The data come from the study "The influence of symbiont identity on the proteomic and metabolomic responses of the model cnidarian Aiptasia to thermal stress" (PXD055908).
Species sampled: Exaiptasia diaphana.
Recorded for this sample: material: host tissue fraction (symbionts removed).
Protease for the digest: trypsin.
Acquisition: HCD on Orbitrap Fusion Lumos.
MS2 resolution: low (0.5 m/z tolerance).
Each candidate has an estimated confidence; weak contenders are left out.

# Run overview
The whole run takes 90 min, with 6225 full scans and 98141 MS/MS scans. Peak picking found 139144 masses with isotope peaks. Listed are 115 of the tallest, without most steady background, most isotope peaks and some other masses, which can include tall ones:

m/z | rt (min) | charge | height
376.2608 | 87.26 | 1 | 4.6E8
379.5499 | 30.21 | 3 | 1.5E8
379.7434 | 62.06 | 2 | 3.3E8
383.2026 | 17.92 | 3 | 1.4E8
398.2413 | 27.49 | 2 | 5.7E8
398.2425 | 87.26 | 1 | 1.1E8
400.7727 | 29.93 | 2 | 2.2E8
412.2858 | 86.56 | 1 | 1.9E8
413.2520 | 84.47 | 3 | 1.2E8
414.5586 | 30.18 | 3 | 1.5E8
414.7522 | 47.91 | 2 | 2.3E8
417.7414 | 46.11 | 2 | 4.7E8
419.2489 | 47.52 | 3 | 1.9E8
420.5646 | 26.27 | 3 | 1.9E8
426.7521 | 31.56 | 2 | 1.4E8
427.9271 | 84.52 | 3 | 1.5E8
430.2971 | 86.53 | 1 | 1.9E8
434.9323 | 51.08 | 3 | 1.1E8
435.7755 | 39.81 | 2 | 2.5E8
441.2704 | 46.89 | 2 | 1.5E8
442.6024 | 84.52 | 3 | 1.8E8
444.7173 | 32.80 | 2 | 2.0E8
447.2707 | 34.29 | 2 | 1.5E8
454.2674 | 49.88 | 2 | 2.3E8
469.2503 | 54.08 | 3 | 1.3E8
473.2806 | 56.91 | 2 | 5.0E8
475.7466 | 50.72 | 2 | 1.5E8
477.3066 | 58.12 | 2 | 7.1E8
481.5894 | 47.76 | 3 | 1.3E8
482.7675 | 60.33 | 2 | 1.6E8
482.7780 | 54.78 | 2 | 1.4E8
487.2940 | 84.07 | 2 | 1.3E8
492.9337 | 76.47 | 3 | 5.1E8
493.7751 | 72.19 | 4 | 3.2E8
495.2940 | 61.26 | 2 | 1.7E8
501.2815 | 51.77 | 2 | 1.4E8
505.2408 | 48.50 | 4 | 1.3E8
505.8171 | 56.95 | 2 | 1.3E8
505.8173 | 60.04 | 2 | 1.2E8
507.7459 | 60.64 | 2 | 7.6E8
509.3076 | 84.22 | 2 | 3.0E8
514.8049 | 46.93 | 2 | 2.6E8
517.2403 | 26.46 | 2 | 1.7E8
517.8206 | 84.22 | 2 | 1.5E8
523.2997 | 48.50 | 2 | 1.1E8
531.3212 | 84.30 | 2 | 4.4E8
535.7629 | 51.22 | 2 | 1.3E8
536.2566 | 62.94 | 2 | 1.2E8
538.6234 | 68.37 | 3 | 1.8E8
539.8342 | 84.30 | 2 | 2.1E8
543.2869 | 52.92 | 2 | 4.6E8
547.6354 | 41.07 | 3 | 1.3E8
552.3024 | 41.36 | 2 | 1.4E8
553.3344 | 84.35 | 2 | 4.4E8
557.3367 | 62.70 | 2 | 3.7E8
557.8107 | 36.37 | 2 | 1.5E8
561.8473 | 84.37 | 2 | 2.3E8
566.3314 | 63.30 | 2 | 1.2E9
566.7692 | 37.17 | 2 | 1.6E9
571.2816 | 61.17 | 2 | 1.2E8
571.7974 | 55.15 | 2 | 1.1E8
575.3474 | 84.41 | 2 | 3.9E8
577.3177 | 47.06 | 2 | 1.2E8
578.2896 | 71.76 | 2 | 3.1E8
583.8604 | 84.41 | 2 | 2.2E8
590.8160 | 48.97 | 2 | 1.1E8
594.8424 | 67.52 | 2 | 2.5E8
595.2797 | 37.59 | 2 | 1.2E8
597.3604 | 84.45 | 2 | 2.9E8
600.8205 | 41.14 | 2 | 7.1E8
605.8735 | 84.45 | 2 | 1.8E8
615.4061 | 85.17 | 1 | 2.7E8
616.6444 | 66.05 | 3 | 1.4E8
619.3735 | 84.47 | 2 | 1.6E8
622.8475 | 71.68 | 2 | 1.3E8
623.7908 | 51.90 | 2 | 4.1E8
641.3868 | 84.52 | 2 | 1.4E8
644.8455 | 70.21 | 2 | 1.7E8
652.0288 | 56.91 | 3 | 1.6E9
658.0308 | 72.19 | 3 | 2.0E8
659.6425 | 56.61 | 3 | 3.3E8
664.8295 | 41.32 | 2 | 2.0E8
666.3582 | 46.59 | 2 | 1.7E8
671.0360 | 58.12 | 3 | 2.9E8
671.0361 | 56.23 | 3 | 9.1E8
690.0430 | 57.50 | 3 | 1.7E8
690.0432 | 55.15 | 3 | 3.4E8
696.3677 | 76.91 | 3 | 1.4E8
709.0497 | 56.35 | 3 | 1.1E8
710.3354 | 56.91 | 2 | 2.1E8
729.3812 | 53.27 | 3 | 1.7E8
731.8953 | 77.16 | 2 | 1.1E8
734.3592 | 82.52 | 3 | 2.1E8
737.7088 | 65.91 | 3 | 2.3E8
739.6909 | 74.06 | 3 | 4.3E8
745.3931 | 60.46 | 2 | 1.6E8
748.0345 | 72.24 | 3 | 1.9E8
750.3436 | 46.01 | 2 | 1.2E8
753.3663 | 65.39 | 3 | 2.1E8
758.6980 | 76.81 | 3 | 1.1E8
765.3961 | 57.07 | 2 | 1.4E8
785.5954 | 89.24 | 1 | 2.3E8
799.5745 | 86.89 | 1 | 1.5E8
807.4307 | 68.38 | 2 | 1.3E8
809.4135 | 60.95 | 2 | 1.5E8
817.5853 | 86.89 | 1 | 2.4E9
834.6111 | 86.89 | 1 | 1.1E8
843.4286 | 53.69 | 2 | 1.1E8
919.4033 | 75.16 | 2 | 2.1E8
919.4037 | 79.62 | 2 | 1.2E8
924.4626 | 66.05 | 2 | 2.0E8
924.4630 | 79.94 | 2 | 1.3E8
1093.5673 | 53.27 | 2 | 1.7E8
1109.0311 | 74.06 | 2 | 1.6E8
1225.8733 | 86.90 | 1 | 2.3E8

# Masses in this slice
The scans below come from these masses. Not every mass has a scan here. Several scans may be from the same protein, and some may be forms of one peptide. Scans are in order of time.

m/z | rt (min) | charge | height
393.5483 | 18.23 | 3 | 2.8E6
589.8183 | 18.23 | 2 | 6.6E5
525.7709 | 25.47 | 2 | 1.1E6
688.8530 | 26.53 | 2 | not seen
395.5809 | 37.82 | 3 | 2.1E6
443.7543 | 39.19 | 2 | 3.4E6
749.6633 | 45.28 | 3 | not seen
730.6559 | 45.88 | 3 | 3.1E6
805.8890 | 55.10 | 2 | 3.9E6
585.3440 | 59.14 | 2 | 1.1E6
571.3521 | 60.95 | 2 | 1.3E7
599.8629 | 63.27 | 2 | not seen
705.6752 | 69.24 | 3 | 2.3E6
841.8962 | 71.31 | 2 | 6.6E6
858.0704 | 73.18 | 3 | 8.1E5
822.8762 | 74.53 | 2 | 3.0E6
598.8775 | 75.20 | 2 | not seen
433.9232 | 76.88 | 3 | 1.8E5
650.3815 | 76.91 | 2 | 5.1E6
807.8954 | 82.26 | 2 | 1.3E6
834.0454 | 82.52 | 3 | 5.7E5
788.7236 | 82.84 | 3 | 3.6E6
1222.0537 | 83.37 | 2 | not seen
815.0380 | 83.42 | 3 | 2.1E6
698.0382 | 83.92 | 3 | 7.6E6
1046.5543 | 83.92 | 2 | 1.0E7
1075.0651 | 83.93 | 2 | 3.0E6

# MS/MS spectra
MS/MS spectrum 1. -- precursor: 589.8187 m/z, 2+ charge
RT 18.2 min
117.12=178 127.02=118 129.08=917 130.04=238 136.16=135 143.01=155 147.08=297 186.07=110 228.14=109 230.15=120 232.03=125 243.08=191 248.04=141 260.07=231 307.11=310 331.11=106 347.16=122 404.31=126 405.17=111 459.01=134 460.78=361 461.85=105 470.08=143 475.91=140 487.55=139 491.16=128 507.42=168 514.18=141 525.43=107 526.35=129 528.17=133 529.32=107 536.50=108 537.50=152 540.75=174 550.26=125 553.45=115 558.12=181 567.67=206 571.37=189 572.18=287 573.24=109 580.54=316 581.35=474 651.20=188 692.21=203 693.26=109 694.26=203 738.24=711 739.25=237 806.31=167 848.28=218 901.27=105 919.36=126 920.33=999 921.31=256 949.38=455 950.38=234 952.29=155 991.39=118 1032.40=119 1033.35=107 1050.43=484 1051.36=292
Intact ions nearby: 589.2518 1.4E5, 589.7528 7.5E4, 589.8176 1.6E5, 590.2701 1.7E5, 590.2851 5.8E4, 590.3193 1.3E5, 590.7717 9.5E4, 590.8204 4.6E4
Annotation: 147.08: y1+ +K, 260.07: y2+ +L, 347.16: y3+ +S, 692.21: y6+ +SEE, 848.28: y8+ +GV, 949.38: y9+ +T, 1050.43: y10+ +T, 230.15: b2+ +KT, 331.11: b3+ +T, 919.36: b9+, 1032.40: b10+ +L, 129.08: y1-H2O+, 243.08: y2-NH3+, 901.27: b9-H2O+, 580.54: p-H2O++, 693.26: y6+ isotope, 950.38: y9+ isotope, 1051.36: y10+ isotope
Best match: KTTGVSEESLK, probability 99%

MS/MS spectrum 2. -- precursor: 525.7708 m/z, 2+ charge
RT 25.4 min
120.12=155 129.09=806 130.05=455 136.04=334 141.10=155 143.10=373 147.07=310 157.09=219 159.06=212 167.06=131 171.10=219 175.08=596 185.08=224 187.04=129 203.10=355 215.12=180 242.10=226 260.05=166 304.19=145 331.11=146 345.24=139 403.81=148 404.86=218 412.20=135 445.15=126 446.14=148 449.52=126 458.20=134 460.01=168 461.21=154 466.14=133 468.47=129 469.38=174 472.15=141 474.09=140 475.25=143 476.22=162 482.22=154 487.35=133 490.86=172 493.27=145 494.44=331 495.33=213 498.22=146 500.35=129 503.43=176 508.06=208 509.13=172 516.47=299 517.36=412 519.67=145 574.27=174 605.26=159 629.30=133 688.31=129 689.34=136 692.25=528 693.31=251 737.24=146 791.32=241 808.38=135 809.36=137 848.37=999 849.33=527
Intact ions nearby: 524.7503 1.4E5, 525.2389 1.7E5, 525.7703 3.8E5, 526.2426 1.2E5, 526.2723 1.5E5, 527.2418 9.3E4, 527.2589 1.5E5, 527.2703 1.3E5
Relative to scan 1, the neutral mass is about 128.10 Da lighter. Shared peaks include scan 1's y1+, y6+ and y8+. Shifted by that mass: scan 1's b3+ to 203.10 (b2+ here).
Annotation: 147.07: y1+ +K, 476.22: y4+ +ESL, 605.26: y5+ +E, 692.25: y6+ +S, 848.37: y8+ +GV, 475.25: y9++ +T, 203.10: b2+ +TT, 260.05: b3+ +G, 446.14: b5+ +VS, 129.09: y1-H2O+, 458.20: y4-H2O+, 185.08: b2-H2O+, 175.08: a2+, 331.11: a4+, 242.10: b3-H2O+ or y2-H2O+, 791.32: b8+ or y7+, 693.31: y6+ isotope, 849.33: y8+ isotope
Best match: TTGVSEESLK, probability 99%

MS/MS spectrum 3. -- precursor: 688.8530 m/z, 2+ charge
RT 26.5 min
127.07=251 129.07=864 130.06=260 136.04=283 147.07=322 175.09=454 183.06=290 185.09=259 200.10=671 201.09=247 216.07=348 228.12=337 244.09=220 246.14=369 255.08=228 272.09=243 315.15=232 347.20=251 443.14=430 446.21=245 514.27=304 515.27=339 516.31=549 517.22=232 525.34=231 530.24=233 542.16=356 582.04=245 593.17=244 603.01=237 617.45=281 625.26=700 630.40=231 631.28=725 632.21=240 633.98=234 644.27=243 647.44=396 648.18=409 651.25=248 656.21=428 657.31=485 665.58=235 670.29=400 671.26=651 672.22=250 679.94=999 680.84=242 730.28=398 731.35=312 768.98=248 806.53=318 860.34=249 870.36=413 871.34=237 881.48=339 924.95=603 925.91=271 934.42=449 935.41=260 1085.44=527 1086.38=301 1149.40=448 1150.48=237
Annotation: 175.09: y1+ +R, 246.14: y2+ +A, 347.20: y3+ +T, 446.21: y4+ +V, 631.28: y6+ +GQ, 730.28: y7+ +V, 934.42: y9+ +GM[Oxidation], 1149.40: y11+ +SQ, 625.26: y12++ +V, 228.12: b2+ +QV, 315.15: b3+ +S, 443.14: b4+ +Q, 860.34: y8-NH3+, 200.10: a2+, 679.94: p-H2O++, 632.21: y6+ isotope, 935.41: y9+ isotope, 1150.48: y11+ isotope
Best match: QVSQGM[Oxidation]VGQVTAR, probability 99%

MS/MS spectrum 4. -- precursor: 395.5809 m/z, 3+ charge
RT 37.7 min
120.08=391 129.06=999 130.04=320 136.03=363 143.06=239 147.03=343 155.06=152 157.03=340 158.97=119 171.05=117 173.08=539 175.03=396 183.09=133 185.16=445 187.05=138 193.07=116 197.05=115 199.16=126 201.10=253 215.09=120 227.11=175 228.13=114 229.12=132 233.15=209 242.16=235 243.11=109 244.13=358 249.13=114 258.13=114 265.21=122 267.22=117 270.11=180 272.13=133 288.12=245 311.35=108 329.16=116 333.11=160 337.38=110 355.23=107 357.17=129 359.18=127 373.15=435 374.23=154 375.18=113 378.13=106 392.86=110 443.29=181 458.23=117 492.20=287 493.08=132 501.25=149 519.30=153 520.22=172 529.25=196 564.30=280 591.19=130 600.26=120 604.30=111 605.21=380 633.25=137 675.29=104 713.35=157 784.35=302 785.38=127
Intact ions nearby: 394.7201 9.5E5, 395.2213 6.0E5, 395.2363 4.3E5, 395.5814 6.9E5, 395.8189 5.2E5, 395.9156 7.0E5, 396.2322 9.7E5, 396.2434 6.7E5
Annotation: 147.03: y1+ +K, 373.15: y3+ +PE, 501.25: y4+ +K, 600.26: y5+ +V, 713.35: y6+ +L, 357.17: y6++, 784.35: y7+ +A, 392.86: y7++, 201.10: b2+ +LS, 288.12: b3+ +S, 520.22: b10++, 129.06: y1-H2O+, 258.13: y2-H2O+, 183.09: b2-H2O+, 270.11: b3-H2O+, 173.08: a2+, 374.23: y3+ isotope, 785.38: y7+ isotope
Best match: LSSIALVKPEK, probability 99%

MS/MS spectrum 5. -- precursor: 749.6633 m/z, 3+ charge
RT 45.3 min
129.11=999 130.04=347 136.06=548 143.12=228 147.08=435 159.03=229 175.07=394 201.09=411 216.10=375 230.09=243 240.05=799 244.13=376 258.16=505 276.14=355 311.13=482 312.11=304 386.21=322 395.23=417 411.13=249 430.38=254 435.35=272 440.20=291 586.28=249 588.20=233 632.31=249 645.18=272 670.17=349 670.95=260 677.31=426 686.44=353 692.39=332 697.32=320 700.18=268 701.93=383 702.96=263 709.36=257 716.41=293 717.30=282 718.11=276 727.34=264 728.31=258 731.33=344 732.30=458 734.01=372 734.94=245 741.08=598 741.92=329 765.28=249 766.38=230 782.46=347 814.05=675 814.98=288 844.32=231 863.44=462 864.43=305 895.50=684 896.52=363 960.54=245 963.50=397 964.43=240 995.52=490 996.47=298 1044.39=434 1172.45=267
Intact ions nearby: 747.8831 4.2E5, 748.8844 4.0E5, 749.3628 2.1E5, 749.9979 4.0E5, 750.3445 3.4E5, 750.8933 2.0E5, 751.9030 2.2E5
Annotation: 147.08: y1+ +K, 276.14: y2+ +E, 963.50: y7+, 677.31: y10++ +ENM[Oxidation], 734.01: y11++ +I, 814.05: y12++ +C[Carbamidomethyl], 895.50: y13++ +Y, 995.52: y15++ +AE, 258.16: b2+ +EQ, 129.11: y1-H2O+, 440.20: b4-H2O+, 230.09: a2+, 311.13: b3-H2O+ or b5++, 136.06: immonium Y, 964.43: y7+ isotope
Best match: EQAEYC[Carbamidomethyl]IENM[Oxidation]RPYVD[Carbamidomethyl]EK, probability 35%; alternatively something else, probability 65%

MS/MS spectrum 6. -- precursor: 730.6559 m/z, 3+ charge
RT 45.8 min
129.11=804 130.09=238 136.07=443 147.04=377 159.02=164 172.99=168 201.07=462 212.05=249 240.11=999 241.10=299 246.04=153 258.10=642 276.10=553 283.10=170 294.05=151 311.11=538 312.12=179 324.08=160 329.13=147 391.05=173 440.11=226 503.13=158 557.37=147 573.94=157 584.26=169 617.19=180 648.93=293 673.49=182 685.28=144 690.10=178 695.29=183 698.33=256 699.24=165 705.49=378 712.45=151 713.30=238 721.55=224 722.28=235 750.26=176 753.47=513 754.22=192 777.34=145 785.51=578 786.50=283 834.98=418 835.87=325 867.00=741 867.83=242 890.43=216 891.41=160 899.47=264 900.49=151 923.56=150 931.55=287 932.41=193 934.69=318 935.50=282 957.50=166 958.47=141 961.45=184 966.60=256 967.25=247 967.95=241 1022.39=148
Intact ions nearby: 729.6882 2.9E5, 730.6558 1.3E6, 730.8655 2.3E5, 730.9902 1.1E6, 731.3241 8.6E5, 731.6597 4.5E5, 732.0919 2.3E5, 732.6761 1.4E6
Annotation: 147.04: y1+ +K, 276.10: y2+ +E, 391.05: y3+ +D, 750.26: y6+ +PYV, 584.26: y9++ +NM[Oxidation]R, 648.93: y10++ +E, 705.49: y11++ +I, 785.51: y12++ +C[Carbamidomethyl], 867.00: y13++ +Y, 931.55: y14++ +E, 967.25: y15++ +A, 258.10: b2+ +EQ, 329.13: b3+ +A, 129.11: y1-H2O+, 240.11: b2-H2O+, 440.11: b4-H2O+, 311.11: b3-H2O+ or b5++, 136.07: immonium Y
Best match: EQAEYC[Carbamidomethyl]IENM[Oxidation]RPYVDEK, probability 99%

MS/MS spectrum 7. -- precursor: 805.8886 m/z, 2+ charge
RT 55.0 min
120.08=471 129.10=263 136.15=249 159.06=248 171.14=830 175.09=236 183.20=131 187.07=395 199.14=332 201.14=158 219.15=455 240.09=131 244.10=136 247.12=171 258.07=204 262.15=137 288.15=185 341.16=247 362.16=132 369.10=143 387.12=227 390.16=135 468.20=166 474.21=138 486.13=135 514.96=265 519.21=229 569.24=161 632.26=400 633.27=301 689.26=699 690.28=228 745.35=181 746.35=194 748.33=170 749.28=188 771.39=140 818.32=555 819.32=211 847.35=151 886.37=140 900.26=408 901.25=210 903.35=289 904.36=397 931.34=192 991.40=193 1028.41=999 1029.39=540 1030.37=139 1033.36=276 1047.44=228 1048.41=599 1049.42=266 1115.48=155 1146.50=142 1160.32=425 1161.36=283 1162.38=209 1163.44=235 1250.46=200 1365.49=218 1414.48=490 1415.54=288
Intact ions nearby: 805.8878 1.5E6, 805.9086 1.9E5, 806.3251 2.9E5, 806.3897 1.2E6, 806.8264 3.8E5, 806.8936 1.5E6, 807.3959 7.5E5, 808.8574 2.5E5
Annotation: 175.09: y1+ +R, 288.15: y2+ +L, 474.21: y4+ +GE, 632.26: y6+ +SA, 745.35: y7+ +I, 903.35: y9+ +GT, 1047.44: y11+ +GS, 247.12: b2+ +VF, 362.16: b3+ +D, 886.37: y9-NH3+, 1048.41: b11-H2O+, 219.15: a2+, 120.08: immonium F, 1049.42: b11-H2O+ isotope
Best match: VFDSDGSGTISAGELR, probability 99%

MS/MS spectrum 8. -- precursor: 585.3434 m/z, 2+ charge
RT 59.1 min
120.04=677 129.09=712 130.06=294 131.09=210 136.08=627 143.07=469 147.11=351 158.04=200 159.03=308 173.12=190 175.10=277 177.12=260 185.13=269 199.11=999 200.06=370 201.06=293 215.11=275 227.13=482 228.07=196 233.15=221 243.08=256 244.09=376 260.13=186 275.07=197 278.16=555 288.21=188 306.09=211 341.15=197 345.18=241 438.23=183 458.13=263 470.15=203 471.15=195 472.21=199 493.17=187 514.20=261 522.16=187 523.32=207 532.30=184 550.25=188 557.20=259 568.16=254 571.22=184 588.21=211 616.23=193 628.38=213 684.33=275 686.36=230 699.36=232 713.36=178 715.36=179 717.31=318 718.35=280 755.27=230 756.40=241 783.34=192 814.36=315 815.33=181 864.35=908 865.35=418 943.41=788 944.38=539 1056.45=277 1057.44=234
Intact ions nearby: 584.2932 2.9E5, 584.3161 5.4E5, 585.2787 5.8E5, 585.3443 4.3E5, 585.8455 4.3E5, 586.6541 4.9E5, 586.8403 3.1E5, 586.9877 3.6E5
Annotation: 147.11: y1+ +K, 244.09: y2+ +P, 345.18: y3+ +T, 458.13: y4+ +L, 571.22: y5+ +I, 628.38: y6+ +G, 699.36: y7+ +A, 814.36: y8+ +D, 943.41: y9+ +E, 472.21: y9++, 1056.45: y10+ +L, 227.13: b2+ +IL, 471.15: b4+ +ED, 129.09: y1-H2O+, 199.11: a2+, 514.20: a5+, 684.33: a7+, 815.33: y8+ isotope, 944.38: y9+ isotope, 1057.44: y10+ isotope
Best match: ILEDAGILTPK, probability 99%

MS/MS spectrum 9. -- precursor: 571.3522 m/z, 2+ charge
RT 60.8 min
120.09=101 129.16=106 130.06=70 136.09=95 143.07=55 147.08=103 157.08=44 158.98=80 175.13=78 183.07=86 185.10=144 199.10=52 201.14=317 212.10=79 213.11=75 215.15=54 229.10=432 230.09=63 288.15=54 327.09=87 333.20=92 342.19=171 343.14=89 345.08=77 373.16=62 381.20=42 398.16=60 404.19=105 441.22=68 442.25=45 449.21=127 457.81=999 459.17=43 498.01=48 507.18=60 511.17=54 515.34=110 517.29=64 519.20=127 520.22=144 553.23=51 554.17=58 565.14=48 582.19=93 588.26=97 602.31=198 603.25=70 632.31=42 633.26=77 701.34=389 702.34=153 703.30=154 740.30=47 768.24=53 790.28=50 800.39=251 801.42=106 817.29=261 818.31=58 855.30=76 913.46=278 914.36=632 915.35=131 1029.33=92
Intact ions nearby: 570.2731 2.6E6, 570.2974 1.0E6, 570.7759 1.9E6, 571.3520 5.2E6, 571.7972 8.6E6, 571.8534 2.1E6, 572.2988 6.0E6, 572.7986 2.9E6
Annotation: 175.13: y1+ +R, 288.15: y2+ +I, 515.34: y4+ +QV, 602.31: y5+ +S, 701.34: y6+ +V, 800.39: y7+ +V, 913.46: y8+ +L, 229.10: b2+ +VE, 342.19: b3+ +L, 441.22: b4+ +V, 157.08: y1-H2O+, 201.14: a2+, 603.25: y5+ isotope, 702.34: y6+ isotope, 801.42: y7+ isotope
Best match: VELVVSQVIR, probability 99%

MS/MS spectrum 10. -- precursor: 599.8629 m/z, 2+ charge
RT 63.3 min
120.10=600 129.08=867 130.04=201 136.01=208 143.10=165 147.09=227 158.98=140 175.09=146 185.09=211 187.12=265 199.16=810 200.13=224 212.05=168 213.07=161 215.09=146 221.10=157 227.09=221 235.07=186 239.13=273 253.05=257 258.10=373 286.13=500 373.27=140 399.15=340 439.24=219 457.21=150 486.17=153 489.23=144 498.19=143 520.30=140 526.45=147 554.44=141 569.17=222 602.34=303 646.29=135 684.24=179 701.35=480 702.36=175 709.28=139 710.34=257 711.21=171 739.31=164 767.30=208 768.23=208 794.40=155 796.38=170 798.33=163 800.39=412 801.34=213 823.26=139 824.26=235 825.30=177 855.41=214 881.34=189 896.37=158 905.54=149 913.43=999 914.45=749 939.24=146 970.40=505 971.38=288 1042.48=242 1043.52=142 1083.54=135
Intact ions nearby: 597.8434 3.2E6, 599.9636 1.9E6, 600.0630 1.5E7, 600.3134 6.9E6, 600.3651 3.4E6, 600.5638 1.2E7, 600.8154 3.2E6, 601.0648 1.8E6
Annotation: 175.09: y1+ +R, 602.34: y5+, 701.35: y6+ +V, 800.39: y7+ +V, 913.43: y8+ +L, 457.21: y8++, 1042.48: y9+ +E, 286.13: b2+ +[Carbamidomethyl]-VE, 399.15: b3+ +L, 498.19: b4+ +V, 684.24: b6+ +VS, 794.40: b7-H2O+, 129.08: a1+, 258.10: a2+, 702.36: y6+ isotope, 801.34: y7+ isotope, 914.45: y8+ isotope, 1043.52: y9+ isotope
Best match: [Carbamidomethyl]-VELVVSQVIR, probability 45%; alternatively VE[Carbamidomethyl]LVVSQVIR, probability 40%; alternatively something else, probability 15%

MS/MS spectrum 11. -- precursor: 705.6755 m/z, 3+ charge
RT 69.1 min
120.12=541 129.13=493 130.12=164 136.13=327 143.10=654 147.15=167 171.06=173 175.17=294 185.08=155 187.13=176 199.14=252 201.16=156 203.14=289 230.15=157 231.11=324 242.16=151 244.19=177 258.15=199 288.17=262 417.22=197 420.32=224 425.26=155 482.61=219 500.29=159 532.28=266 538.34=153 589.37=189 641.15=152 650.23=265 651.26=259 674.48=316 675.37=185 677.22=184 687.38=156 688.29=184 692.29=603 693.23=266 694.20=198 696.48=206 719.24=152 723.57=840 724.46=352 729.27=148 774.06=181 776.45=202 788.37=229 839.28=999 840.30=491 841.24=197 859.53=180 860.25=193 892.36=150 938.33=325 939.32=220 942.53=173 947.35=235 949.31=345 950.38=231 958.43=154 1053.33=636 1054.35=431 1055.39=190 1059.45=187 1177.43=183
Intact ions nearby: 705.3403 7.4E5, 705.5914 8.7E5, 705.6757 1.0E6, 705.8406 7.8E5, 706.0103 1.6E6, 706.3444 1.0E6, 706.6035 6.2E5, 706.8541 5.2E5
Annotation: 175.17: y1+ +R, 288.17: y2+ +I, 417.22: y3+ +E, 532.28: y4+ +D, 692.29: y5+ +C[Carbamidomethyl], 839.28: y6+ +F, 420.32: y6++, 938.33: y7+ +V, 1053.33: y8+ +D, 231.11: b2+ +TE, 729.27: b6+, 892.36: b7+ +Y, 949.31: b8+ +G, 1177.43: b10+ +ID, 589.37: b10++, 203.14: a2+, 120.12: immonium F, 136.13: immonium Y, 693.23: y5+ isotope, 840.30: y6+ isotope, 939.32: y7+ isotope, 950.38: b8+ isotope, 1054.35: y8+ isotope
Best match: TELKEQYGIDVFC[Carbamidomethyl]DEIR, probability 99%

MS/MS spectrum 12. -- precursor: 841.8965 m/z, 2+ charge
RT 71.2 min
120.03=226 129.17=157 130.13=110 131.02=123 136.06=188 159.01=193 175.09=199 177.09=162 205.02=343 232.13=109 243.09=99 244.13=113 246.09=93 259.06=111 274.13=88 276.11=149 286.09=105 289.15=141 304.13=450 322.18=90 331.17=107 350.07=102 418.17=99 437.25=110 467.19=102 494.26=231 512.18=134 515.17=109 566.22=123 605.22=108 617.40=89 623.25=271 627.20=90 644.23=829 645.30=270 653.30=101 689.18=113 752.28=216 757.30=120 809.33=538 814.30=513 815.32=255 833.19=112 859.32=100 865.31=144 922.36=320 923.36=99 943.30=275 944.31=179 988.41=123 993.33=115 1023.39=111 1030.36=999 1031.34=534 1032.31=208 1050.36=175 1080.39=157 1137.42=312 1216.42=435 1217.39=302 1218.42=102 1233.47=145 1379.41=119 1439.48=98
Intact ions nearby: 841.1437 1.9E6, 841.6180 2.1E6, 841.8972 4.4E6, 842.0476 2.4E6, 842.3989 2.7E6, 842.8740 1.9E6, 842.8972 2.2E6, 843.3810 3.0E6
Annotation: 175.09: y1+ +R, 232.13: y2+ +G, 289.15: y3+ +G, 418.17: y4+ +E, 644.23: y6+ +PE, 757.30: y7+ +L, 814.30: y8+ +G, 943.30: y9+ +E, 1030.36: y10+ +S, 1216.42: y11+ +W, 1379.41: y12+ +Y, 205.02: b2+ +GF, 304.13: b3+ +V, 467.19: b4+ +Y, 653.30: b5+ +W, 627.20: y6-NH3+, 286.09: b3-H2O+, 177.09: a2+, 276.11: a3+, 120.03: immonium F, 136.06: immonium Y, 159.01: immonium W, 645.30: y6+ isotope, 815.32: y8+ isotope, 944.31: y9+ isotope, 1031.34: y10+ isotope, 1217.39: y11+ isotope
Best match: GFVYWSEGLPEEGGR, probability 99%

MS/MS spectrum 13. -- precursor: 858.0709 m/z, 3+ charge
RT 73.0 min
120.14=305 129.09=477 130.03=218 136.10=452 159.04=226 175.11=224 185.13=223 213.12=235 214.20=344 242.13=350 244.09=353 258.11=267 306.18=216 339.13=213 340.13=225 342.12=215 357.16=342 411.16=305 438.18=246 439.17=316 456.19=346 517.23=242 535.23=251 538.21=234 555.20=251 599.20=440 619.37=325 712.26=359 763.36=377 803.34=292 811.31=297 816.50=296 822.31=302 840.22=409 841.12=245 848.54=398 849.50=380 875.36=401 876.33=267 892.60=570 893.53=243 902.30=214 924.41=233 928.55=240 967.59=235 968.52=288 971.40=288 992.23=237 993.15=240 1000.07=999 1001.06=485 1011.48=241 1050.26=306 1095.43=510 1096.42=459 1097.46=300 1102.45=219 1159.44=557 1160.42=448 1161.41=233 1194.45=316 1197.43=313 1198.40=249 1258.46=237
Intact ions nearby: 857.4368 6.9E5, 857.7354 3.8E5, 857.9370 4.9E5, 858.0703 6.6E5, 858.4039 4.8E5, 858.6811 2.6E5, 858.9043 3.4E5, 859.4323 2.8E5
Annotation: 619.37: y6+, 803.34: y8+ +AL, 971.40: y18++, 1000.07: y19++ +G, 129.09: y1-H2O+, 258.11: y2-NH3+, 213.12: b2-H2O+, 342.12: b3-H2O+, 456.19: b4-H2O+, 555.20: b5-H2O+, 811.31: b15++ or y15-H2O++, 120.14: immonium F
Best match: ETENVGSSQEVENAFM[Oxidation]ALTEGGKK with an M+1 precursor, probability 90%

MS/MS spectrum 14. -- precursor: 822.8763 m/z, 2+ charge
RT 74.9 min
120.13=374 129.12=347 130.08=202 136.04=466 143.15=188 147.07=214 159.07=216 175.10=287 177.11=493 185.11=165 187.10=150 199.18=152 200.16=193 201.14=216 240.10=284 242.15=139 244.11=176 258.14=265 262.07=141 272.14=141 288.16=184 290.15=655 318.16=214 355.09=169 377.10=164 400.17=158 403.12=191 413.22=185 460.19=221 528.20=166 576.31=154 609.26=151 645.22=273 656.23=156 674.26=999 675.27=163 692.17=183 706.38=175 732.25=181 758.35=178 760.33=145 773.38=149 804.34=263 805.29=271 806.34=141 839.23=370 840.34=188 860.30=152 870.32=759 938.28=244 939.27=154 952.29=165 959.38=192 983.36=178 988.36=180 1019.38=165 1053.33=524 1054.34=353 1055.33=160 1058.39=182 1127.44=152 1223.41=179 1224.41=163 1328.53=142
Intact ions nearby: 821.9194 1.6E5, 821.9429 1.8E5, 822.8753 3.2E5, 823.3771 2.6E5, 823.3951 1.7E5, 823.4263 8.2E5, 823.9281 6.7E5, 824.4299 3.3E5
Annotation: 175.10: y1+ +R, 288.16: y2+ +I, 692.17: y5+ +C[Carbamidomethyl]DE, 839.23: y6+ +F, 938.28: y7+ +V, 1053.33: y8+ +D, 1223.41: y10+ +GI, 258.14: b2+ +EQ, 706.38: b6+, 805.29: b7+ +V, 952.29: b8+ +F, 400.17: y3-NH3+, 674.26: y5-H2O+, 240.10: b2-H2O+, 403.12: b3-H2O+, 460.19: b4-H2O+, 120.13: immonium F, 136.04: immonium Y, 675.27: y5-H2O+ isotope, 806.34: b7+ isotope, 840.34: y6+ isotope, 939.27: y7+ isotope, 1054.34: y8+ isotope, 1224.41: y10+ isotope
Best match: EQYGIDVFC[Carbamidomethyl]DEIR with an M+1 precursor, probability 99%

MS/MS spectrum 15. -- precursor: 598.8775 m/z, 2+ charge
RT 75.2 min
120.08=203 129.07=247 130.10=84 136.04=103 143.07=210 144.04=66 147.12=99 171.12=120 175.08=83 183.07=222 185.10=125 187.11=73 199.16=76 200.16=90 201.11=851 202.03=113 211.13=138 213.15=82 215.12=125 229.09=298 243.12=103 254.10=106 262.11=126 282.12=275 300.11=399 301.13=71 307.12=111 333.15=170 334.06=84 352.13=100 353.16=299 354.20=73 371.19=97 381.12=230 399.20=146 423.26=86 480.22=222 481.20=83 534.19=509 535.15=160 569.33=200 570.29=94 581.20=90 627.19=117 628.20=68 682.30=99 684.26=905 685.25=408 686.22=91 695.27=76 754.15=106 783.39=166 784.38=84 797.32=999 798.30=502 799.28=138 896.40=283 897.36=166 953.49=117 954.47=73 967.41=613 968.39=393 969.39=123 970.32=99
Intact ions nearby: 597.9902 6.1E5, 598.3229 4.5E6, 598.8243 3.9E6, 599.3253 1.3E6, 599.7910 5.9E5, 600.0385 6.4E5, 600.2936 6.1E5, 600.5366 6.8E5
Annotation: 175.08: y1+ +R, 569.33: y5+, 682.30: y6+ +I, 783.39: y7+ +T, 896.40: y8+ +L, 953.49: y9+ +G, 534.19: y10++ +L, 243.12: b2+ +EL, 300.11: b3+ +G, 627.19: b6+ +LTI, 282.12: b3-H2O+, 215.12: a2+, 570.29: y5+ isotope, 784.38: y7+ isotope, 897.36: y8+ isotope, 954.47: y9+ isotope
Best match: ELGLTIPVVVR with an M+1 precursor, probability 99%

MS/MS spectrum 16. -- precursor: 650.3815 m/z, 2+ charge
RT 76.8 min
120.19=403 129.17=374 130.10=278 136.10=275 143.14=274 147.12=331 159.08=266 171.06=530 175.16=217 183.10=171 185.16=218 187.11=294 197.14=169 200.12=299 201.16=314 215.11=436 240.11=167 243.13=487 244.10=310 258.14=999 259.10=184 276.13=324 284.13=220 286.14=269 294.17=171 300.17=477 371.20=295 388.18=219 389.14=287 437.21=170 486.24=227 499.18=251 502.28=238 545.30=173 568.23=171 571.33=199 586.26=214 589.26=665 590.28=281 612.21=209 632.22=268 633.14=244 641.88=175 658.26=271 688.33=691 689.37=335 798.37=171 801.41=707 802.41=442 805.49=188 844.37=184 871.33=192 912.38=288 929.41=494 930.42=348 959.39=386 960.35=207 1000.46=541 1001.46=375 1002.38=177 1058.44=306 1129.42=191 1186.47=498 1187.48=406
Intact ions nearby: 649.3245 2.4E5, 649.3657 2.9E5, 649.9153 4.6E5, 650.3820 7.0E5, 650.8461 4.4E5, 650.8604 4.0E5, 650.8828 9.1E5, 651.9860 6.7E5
Annotation: 147.12: y1+ +K, 276.13: y2+ +E, 389.14: y3+ +L, 502.28: y4+ +L, 589.26: y5+ +S, 688.33: y6+ +V, 801.41: y7+ +L, 929.41: y8+ +Q, 1000.46: y9+ +A, 1129.42: y10+ +E, 1186.47: y11+ +G, 171.06: b2+ +IG, 300.17: b3+ +E, 371.20: b4+ +A, 499.18: b5+ +Q, 612.21: b6+ +L, 798.37: b8+ +VS, 571.33: y5-H2O+, 912.38: y8-NH3+, 143.14: a2+, 590.28: y5+ isotope, 689.37: y6+ isotope, 802.41: y7+ isotope, 930.42: y8+ isotope, 1001.46: y9+ isotope, 1187.48: y11+ isotope
Best match: IGEAQLVSLLEK, probability 99%

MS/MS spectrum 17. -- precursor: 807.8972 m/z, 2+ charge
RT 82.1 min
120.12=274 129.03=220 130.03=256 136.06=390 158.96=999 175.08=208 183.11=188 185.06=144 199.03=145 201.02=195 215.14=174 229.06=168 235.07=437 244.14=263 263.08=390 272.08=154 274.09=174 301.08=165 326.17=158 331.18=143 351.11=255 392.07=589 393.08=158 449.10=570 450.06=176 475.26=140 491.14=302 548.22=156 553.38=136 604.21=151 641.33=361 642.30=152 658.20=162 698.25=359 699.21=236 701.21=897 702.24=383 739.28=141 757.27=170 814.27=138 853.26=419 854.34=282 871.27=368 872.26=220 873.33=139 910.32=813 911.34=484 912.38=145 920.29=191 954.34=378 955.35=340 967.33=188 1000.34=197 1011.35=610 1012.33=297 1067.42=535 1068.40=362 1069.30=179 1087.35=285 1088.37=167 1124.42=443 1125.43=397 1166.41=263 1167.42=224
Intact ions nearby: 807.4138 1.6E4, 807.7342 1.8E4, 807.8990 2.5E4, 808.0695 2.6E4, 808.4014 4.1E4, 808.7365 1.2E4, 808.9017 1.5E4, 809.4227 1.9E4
Annotation: 175.08: y1+ +R, 274.09: y2+ +V, 641.33: y5+ +GFY, 853.26: y7+ +PD, 954.34: y8+ +T, 1067.42: y9+ +I, 1166.41: y10+ +V, 263.08: b2+ +DF, 449.10: b3+ +E[Carbamidomethyl], 548.22: b4+ +V, 739.28: y6-NH3+, 235.07: a2+, 120.12: immonium F, 136.06: immonium Y, 450.06: b3+ isotope, 642.30: y5+ isotope, 854.34: y7+ isotope, 1068.40: y9+ isotope, 1167.42: y10+ isotope
Best match: DFE[Carbamidomethyl]VITPDGFYVR, probability 45%; alternatively DFEVITPD[Carbamidomethyl]GFYVR, probability 20%; alternatively something else, probability 35%

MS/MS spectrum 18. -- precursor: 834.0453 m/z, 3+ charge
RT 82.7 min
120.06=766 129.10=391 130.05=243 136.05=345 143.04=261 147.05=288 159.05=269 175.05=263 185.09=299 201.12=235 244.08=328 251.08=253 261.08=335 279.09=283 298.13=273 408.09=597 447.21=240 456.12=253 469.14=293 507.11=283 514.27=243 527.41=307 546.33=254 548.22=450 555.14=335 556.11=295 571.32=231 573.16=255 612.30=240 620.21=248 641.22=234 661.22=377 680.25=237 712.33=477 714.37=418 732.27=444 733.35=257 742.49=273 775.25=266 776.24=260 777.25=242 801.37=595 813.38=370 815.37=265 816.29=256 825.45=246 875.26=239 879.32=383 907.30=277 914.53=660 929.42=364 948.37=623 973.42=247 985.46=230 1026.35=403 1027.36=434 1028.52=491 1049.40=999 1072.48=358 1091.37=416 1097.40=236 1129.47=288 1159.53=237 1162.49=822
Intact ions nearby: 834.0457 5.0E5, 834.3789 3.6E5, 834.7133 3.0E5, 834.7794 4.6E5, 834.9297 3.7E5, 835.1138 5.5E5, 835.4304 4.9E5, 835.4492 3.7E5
Annotation: 147.05: y1+ +K, 261.08: y3+ +GG, 447.21: y4+ +E[Carbamidomethyl], 548.22: y5+ +T, 661.22: y6+ +L, 732.27: y7+ +A, 879.32: y8+ +M[Oxidation], 1026.35: y9+ +F, 1097.40: y10+ +A, 573.16: b5+, 1027.36: b19++, 129.10: y1-H2O+, 456.12: b4-H2O+, 555.14: b5-H2O+, 120.06: immonium F, 733.35: y7+ isotope
Best match: ETENVGSSQEVENAFM[Oxidation]ALTE[Carbamidomethyl]GGK, probability 40%; alternatively something else, probability 60%

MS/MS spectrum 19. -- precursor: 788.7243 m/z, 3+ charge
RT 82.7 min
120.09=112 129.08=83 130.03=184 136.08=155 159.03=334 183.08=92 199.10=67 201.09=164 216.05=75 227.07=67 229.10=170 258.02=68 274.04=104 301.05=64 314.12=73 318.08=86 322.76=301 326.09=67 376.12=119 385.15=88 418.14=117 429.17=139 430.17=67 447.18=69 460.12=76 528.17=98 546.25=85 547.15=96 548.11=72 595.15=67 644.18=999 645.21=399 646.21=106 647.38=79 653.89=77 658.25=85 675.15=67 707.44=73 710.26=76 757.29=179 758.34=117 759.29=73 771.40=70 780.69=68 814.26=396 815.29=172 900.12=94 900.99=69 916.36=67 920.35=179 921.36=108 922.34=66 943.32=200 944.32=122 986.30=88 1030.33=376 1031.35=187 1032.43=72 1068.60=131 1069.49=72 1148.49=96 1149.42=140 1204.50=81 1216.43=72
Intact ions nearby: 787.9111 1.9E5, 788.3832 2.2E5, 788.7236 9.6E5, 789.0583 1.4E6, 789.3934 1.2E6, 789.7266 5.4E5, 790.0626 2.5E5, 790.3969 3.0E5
Compared with scan 12, this peptide measures about 681.37 Da heavier. The peaks in common include that scan's y4+, y6+, y7+, y8+, y9+, y10+ and y11+. Shifted by that mass: scan 12's b4+ to 1148.49 (b10+ here).
Annotation: 418.14: y4+, 547.15: y5+ +E, 274.04: y5++, 644.18: y6+ +P, 322.76: y6++, 757.29: y7+ +L, 814.26: y8+ +G, 943.32: y9+ +E, 1030.33: y10+ +S, 1216.43: y11+ +W, 1068.60: y19++, 229.10: b2+ +ID, 326.09: b3+ +P, 1148.49: b10+, 201.09: a2+, 120.09: immonium F, 136.08: immonium Y, 159.03: immonium W, 645.21: y6+ isotope, 815.29: y8+ isotope, 944.32: y9+ isotope, 1031.35: y10+ isotope
Best match: IDPLDKGFVYWSEGLPEEGGR, probability 99%

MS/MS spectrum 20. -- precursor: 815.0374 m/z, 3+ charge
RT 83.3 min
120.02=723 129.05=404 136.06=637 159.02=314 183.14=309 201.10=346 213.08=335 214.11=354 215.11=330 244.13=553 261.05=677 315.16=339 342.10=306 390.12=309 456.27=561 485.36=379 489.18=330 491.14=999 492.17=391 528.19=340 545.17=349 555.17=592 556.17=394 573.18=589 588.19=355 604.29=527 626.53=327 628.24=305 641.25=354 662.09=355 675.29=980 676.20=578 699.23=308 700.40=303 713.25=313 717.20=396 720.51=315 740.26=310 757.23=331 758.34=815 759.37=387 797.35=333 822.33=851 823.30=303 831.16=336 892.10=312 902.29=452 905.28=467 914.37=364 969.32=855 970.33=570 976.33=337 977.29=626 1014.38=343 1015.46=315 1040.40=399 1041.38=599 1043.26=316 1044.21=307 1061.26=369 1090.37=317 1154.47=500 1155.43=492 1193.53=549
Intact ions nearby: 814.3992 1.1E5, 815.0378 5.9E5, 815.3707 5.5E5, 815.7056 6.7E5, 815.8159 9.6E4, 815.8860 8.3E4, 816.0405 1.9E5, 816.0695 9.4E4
Annotation: 261.05: y3+ +GGK, 390.12: y4+ +E, 491.14: y5+ +T, 604.29: y6+ +L, 675.29: y7+ +A, 822.33: y8+ +M[Oxidation], 969.32: y9+ +F, 1040.40: y10+ +A, 1154.47: y11+ +N, 573.18: b5+, 717.20: b7+ +GS, 1061.26: b10+ +SQE, 129.05: y1-H2O+, 120.02: immonium F, 492.17: y5+ isotope, 823.30: y8+ isotope, 970.33: y9+ isotope
Best match: ETENVGSSQEVENAFM[Oxidation]ALTEGGK, probability 99%

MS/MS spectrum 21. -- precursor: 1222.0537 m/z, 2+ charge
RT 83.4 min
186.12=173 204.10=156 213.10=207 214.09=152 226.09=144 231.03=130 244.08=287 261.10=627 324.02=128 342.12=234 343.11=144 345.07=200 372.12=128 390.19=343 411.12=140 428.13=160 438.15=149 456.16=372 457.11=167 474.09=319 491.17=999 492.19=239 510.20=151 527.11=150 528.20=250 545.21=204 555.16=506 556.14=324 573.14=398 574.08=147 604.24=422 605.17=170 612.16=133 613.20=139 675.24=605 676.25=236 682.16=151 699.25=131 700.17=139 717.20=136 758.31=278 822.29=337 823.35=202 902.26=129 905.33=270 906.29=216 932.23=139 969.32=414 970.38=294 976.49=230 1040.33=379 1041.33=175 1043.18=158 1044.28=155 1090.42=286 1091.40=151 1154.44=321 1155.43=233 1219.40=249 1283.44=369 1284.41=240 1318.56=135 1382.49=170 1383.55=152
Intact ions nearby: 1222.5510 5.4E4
Same neutral mass as scan 20, at another charge and at about the same time. The peaks in common include that scan's y4+, y5+, y6+, y7+, y8+, y9+, y10+ and y11+.
Annotation: 204.10: y2+ +GK, 261.10: y3+ +G, 390.19: y4+ +E, 491.17: y5+ +T, 604.24: y6+ +L, 675.24: y7+ +A, 822.29: y8+ +M[Oxidation], 969.32: y9+ +F, 1040.33: y10+ +A, 1154.44: y11+ +N, 1283.44: y12+ +E, 1382.49: y13+ +V, 231.03: b2+ +ET, 474.09: b4+ +EN, 573.14: b5+ +V, 717.20: b7+ +GS, 932.23: b9+ +SQ, 186.12: y2-H2O+, 244.08: y3-NH3+, 372.12: y4-H2O+, 342.12: b3-H2O+, 456.16: b4-H2O+, 555.16: b5-H2O+, 612.16: b6-H2O+, 613.20: b6-NH3+, 699.25: b7-H2O+, 700.17: b7-NH3+, 545.21: a5+, 492.19: y5+ isotope, 574.08: b5+ isotope, 605.17: y6+ isotope, 676.25: y7+ isotope, 823.35: y8+ isotope, 970.38: y9+ isotope, 1041.33: y10+ isotope, 1155.43: y11+ isotope, 1284.41: y12+ isotope, 1383.55: y13+ isotope
Best match: ETENVGSSQEVENAFM[Oxidation]ALTEGGK, probability 99%

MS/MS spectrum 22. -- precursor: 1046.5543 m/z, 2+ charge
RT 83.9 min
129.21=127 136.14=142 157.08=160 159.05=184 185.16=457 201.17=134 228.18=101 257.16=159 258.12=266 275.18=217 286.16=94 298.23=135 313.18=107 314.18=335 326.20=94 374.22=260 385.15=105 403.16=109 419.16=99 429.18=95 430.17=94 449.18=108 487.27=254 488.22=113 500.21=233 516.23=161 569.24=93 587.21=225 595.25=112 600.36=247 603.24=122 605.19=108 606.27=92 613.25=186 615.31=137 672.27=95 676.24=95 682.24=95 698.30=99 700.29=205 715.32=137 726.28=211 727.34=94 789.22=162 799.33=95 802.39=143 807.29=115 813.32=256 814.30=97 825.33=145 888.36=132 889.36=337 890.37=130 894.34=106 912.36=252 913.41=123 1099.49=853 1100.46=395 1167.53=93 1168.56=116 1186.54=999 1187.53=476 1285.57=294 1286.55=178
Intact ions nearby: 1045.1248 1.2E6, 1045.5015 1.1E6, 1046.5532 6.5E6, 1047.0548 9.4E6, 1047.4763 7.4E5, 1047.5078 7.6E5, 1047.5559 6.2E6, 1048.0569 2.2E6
Annotation: 275.18: y2+ +QK, 374.22: y3+ +V, 487.27: y4+ +L, 600.36: y5+ +L, 715.32: y6+ +D, 802.39: y7+ +S, 889.36: y8+ +S, 1099.49: y10+ +PI, 1186.54: y11+ +S, 1285.57: y12+ +V, 185.16: b2+ +LA, 314.18: b3+ +E, 807.29: b7+, 257.16: y2-H2O+, 258.12: y2-NH3+, 698.30: y6-NH3+, 516.23: b5-H2O+, 603.24: b6-H2O+, 789.22: b7-H2O+, 888.36: b8-H2O+, 157.08: a2+, 286.16: a3+, 449.18: a4+, 136.14: immonium Y, 159.05: immonium W, 488.22: y4+ isotope, 890.37: y8+ isotope, 1100.46: y10+ isotope, 1187.53: y11+ isotope, 1286.55: y12+ isotope
Best match: LAEYGSWVSPISSDLLVQK, probability 99%

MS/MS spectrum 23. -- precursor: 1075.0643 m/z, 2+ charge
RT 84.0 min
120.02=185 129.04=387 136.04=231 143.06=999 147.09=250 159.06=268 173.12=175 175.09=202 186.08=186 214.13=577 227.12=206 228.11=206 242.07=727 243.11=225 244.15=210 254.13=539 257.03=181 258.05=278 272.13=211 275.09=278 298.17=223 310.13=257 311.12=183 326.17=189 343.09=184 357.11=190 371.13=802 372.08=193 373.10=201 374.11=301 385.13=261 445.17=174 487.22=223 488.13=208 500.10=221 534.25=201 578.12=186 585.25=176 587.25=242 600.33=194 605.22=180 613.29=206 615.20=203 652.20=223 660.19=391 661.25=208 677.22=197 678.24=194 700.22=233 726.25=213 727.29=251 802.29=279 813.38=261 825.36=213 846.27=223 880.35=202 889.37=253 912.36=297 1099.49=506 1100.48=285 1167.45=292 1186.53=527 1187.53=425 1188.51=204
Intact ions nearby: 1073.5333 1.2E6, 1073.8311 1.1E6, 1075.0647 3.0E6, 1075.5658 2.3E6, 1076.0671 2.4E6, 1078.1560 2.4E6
Against scan 22, this peptide measures about 57.02 Da heavier. Recurring here: that scan's y2+, y3+, y4+, y5+, y7+, y8+, y10+ and y11+. Moved by the same mass: that scan's b2+ to 242.07, b3+ to 371.13.
Annotation: 147.09: y1+ +K, 275.09: y2+ +Q, 374.11: y3+ +V, 487.22: y4+ +L, 600.33: y5+ +L, 802.29: y7+ +SD, 889.37: y8+ +S, 1099.49: y10+ +PI, 1186.53: y11+ +S, 242.07: b2+ +[Carbamidomethyl]-LA, 371.13: b3+ +E, 534.25: b4+ +Y, 678.24: b6+ +GS, 129.04: y1-H2O+, 257.03: y2-H2O+, 258.05: y2-NH3+, 357.11: y3-NH3+, 660.19: b6-H2O+, 846.27: b7-H2O+, 143.06: a1+, 214.13: a2+, 343.09: a3+, 136.04: immonium Y, 159.06: immonium W, 372.08: b3+ isotope, 661.25: b6-H2O+ isotope, 1100.48: y10+ isotope, 1187.53: y11+ isotope
Best match: [Carbamidomethyl]-LAEYGSWVSPISSDLLVQK, probability 70%; alternatively something else, probability 30%

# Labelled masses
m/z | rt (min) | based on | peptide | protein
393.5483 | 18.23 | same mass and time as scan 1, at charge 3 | KTTGVSEESLK | Spectrin alpha chain (A0A913XIN2)
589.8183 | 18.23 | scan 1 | KTTGVSEESLK | Spectrin alpha chain (A0A913XIN2)
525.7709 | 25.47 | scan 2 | TTGVSEESLK | Spectrin alpha chain (A0A913XIN2)
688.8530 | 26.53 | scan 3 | QVSQGM[Oxidation]VGQVTAR | RuvB-like helicase (A0A913WVC7)
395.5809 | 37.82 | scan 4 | LSSIALVKPEK | Programmed cell death protein 5 (A0A913YXF1)
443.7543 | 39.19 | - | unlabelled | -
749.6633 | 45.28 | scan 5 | EQAEYC[Carbamidomethyl]IENM[Oxidation]RPYVD[Carbamidomethyl]EK (only a guess) | Spectrin alpha chain (A0A913XIN2), if the peptide is right
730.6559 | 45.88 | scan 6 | EQAEYC[Carbamidomethyl]IENM[Oxidation]RPYVDEK | Spectrin alpha chain (A0A913XIN2)
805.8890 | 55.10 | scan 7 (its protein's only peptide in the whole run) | VFDSDGSGTISAGELR | EF-hand domain-containing protein (A0A913YBG7) (rests on one peptide)
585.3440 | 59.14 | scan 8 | ILEDAGILTPK | Succinate--CoA ligase [ADP-forming] subunit beta, mitochondrial (A0A913WWN6)
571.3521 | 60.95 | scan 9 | VELVVSQVIR | MD-2-related lipid-recognition domain-containing protein (A0A913XPE1)
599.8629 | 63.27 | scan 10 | [Carbamidomethyl]-VELVVSQVIR (site uncertain) | MD-2-related lipid-recognition domain-containing protein (A0A913XPE1)
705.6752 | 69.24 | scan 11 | TELKEQYGIDVFC[Carbamidomethyl]DEIR | MD-2-related lipid-recognition domain-containing protein (A0A913XPE1)
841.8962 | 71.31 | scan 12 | GFVYWSEGLPEEGGR | Uncharacterized protein (A0A913XT98)
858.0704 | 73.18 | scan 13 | ETENVGSSQEVENAFM[Oxidation]ALTEGGKK with an M+1 precursor | Spectrin alpha chain (A0A913XIN2)
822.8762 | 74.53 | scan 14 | EQYGIDVFC[Carbamidomethyl]DEIR with an M+1 precursor | MD-2-related lipid-recognition domain-containing protein (A0A913XPE1)
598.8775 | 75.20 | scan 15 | ELGLTIPVVVR with an M+1 precursor | Succinate--CoA ligase [ADP-forming] subunit beta, mitochondrial (A0A913WWN6)
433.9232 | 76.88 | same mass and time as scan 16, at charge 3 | IGEAQLVSLLEK | Programmed cell death protein 5 (A0A913YXF1)
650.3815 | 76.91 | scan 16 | IGEAQLVSLLEK | Programmed cell death protein 5 (A0A913YXF1)
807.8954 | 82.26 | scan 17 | DFE[Carbamidomethyl]VITPDGFYVR (only a guess) | Uncharacterized protein (A0A913XT98), if the peptide is right
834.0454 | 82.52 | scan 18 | ETENVGSSQEVENAFM[Oxidation]ALTE[Carbamidomethyl]GGK (only a guess) | Spectrin alpha chain (A0A913XIN2), if the peptide is right
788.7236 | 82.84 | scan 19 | IDPLDKGFVYWSEGLPEEGGR | Uncharacterized protein (A0A913XT98)
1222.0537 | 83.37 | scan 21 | ETENVGSSQEVENAFM[Oxidation]ALTEGGK | Spectrin alpha chain (A0A913XIN2)
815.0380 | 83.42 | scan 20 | ETENVGSSQEVENAFM[Oxidation]ALTEGGK | Spectrin alpha chain (A0A913XIN2)
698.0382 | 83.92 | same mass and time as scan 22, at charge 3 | LAEYGSWVSPISSDLLVQK | Uncharacterized protein (A0A913XT98)
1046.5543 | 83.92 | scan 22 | LAEYGSWVSPISSDLLVQK | Uncharacterized protein (A0A913XT98)
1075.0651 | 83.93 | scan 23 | [Carbamidomethyl]-LAEYGSWVSPISSDLLVQK (uncertain) | Uncharacterized protein (A0A913XT98), if the peptide is right

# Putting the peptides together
- Scans 1, 2, 6, 13, 20 and 21: 5 peptides of Spectrin alpha chain (A0A913XIN2). These scans cover residues 2256-2266, 2339-2362 and 2377-2393 of its 2413 residues. Scans 5 and 18 may belong here too.
- Scans 4 and 16: 2 peptides of Programmed cell death protein 5 (A0A913YXF1). These scans cover residues 62-72 and 93-104 of its 130 residues.
- Scans 8 and 15: 2 peptides of Succinate--CoA ligase [ADP-forming] subunit beta, mitochondrial (A0A913WWN6). These scans cover residues 51-61 and 389-399 of its 455 residues.
- Scans 9, 10, 11 and 14: 3 peptides of MD-2-related lipid-recognition domain-containing protein (A0A913XPE1). These scans cover residues 108-117 and 129-145 of its 149 residues.
- Scans 12, 19 and 22: 3 peptides of Uncharacterized protein (A0A913XT98). These scans cover residues 5-23 and 32-52 of its 108 residues. Scans 17 and 23 may belong here too.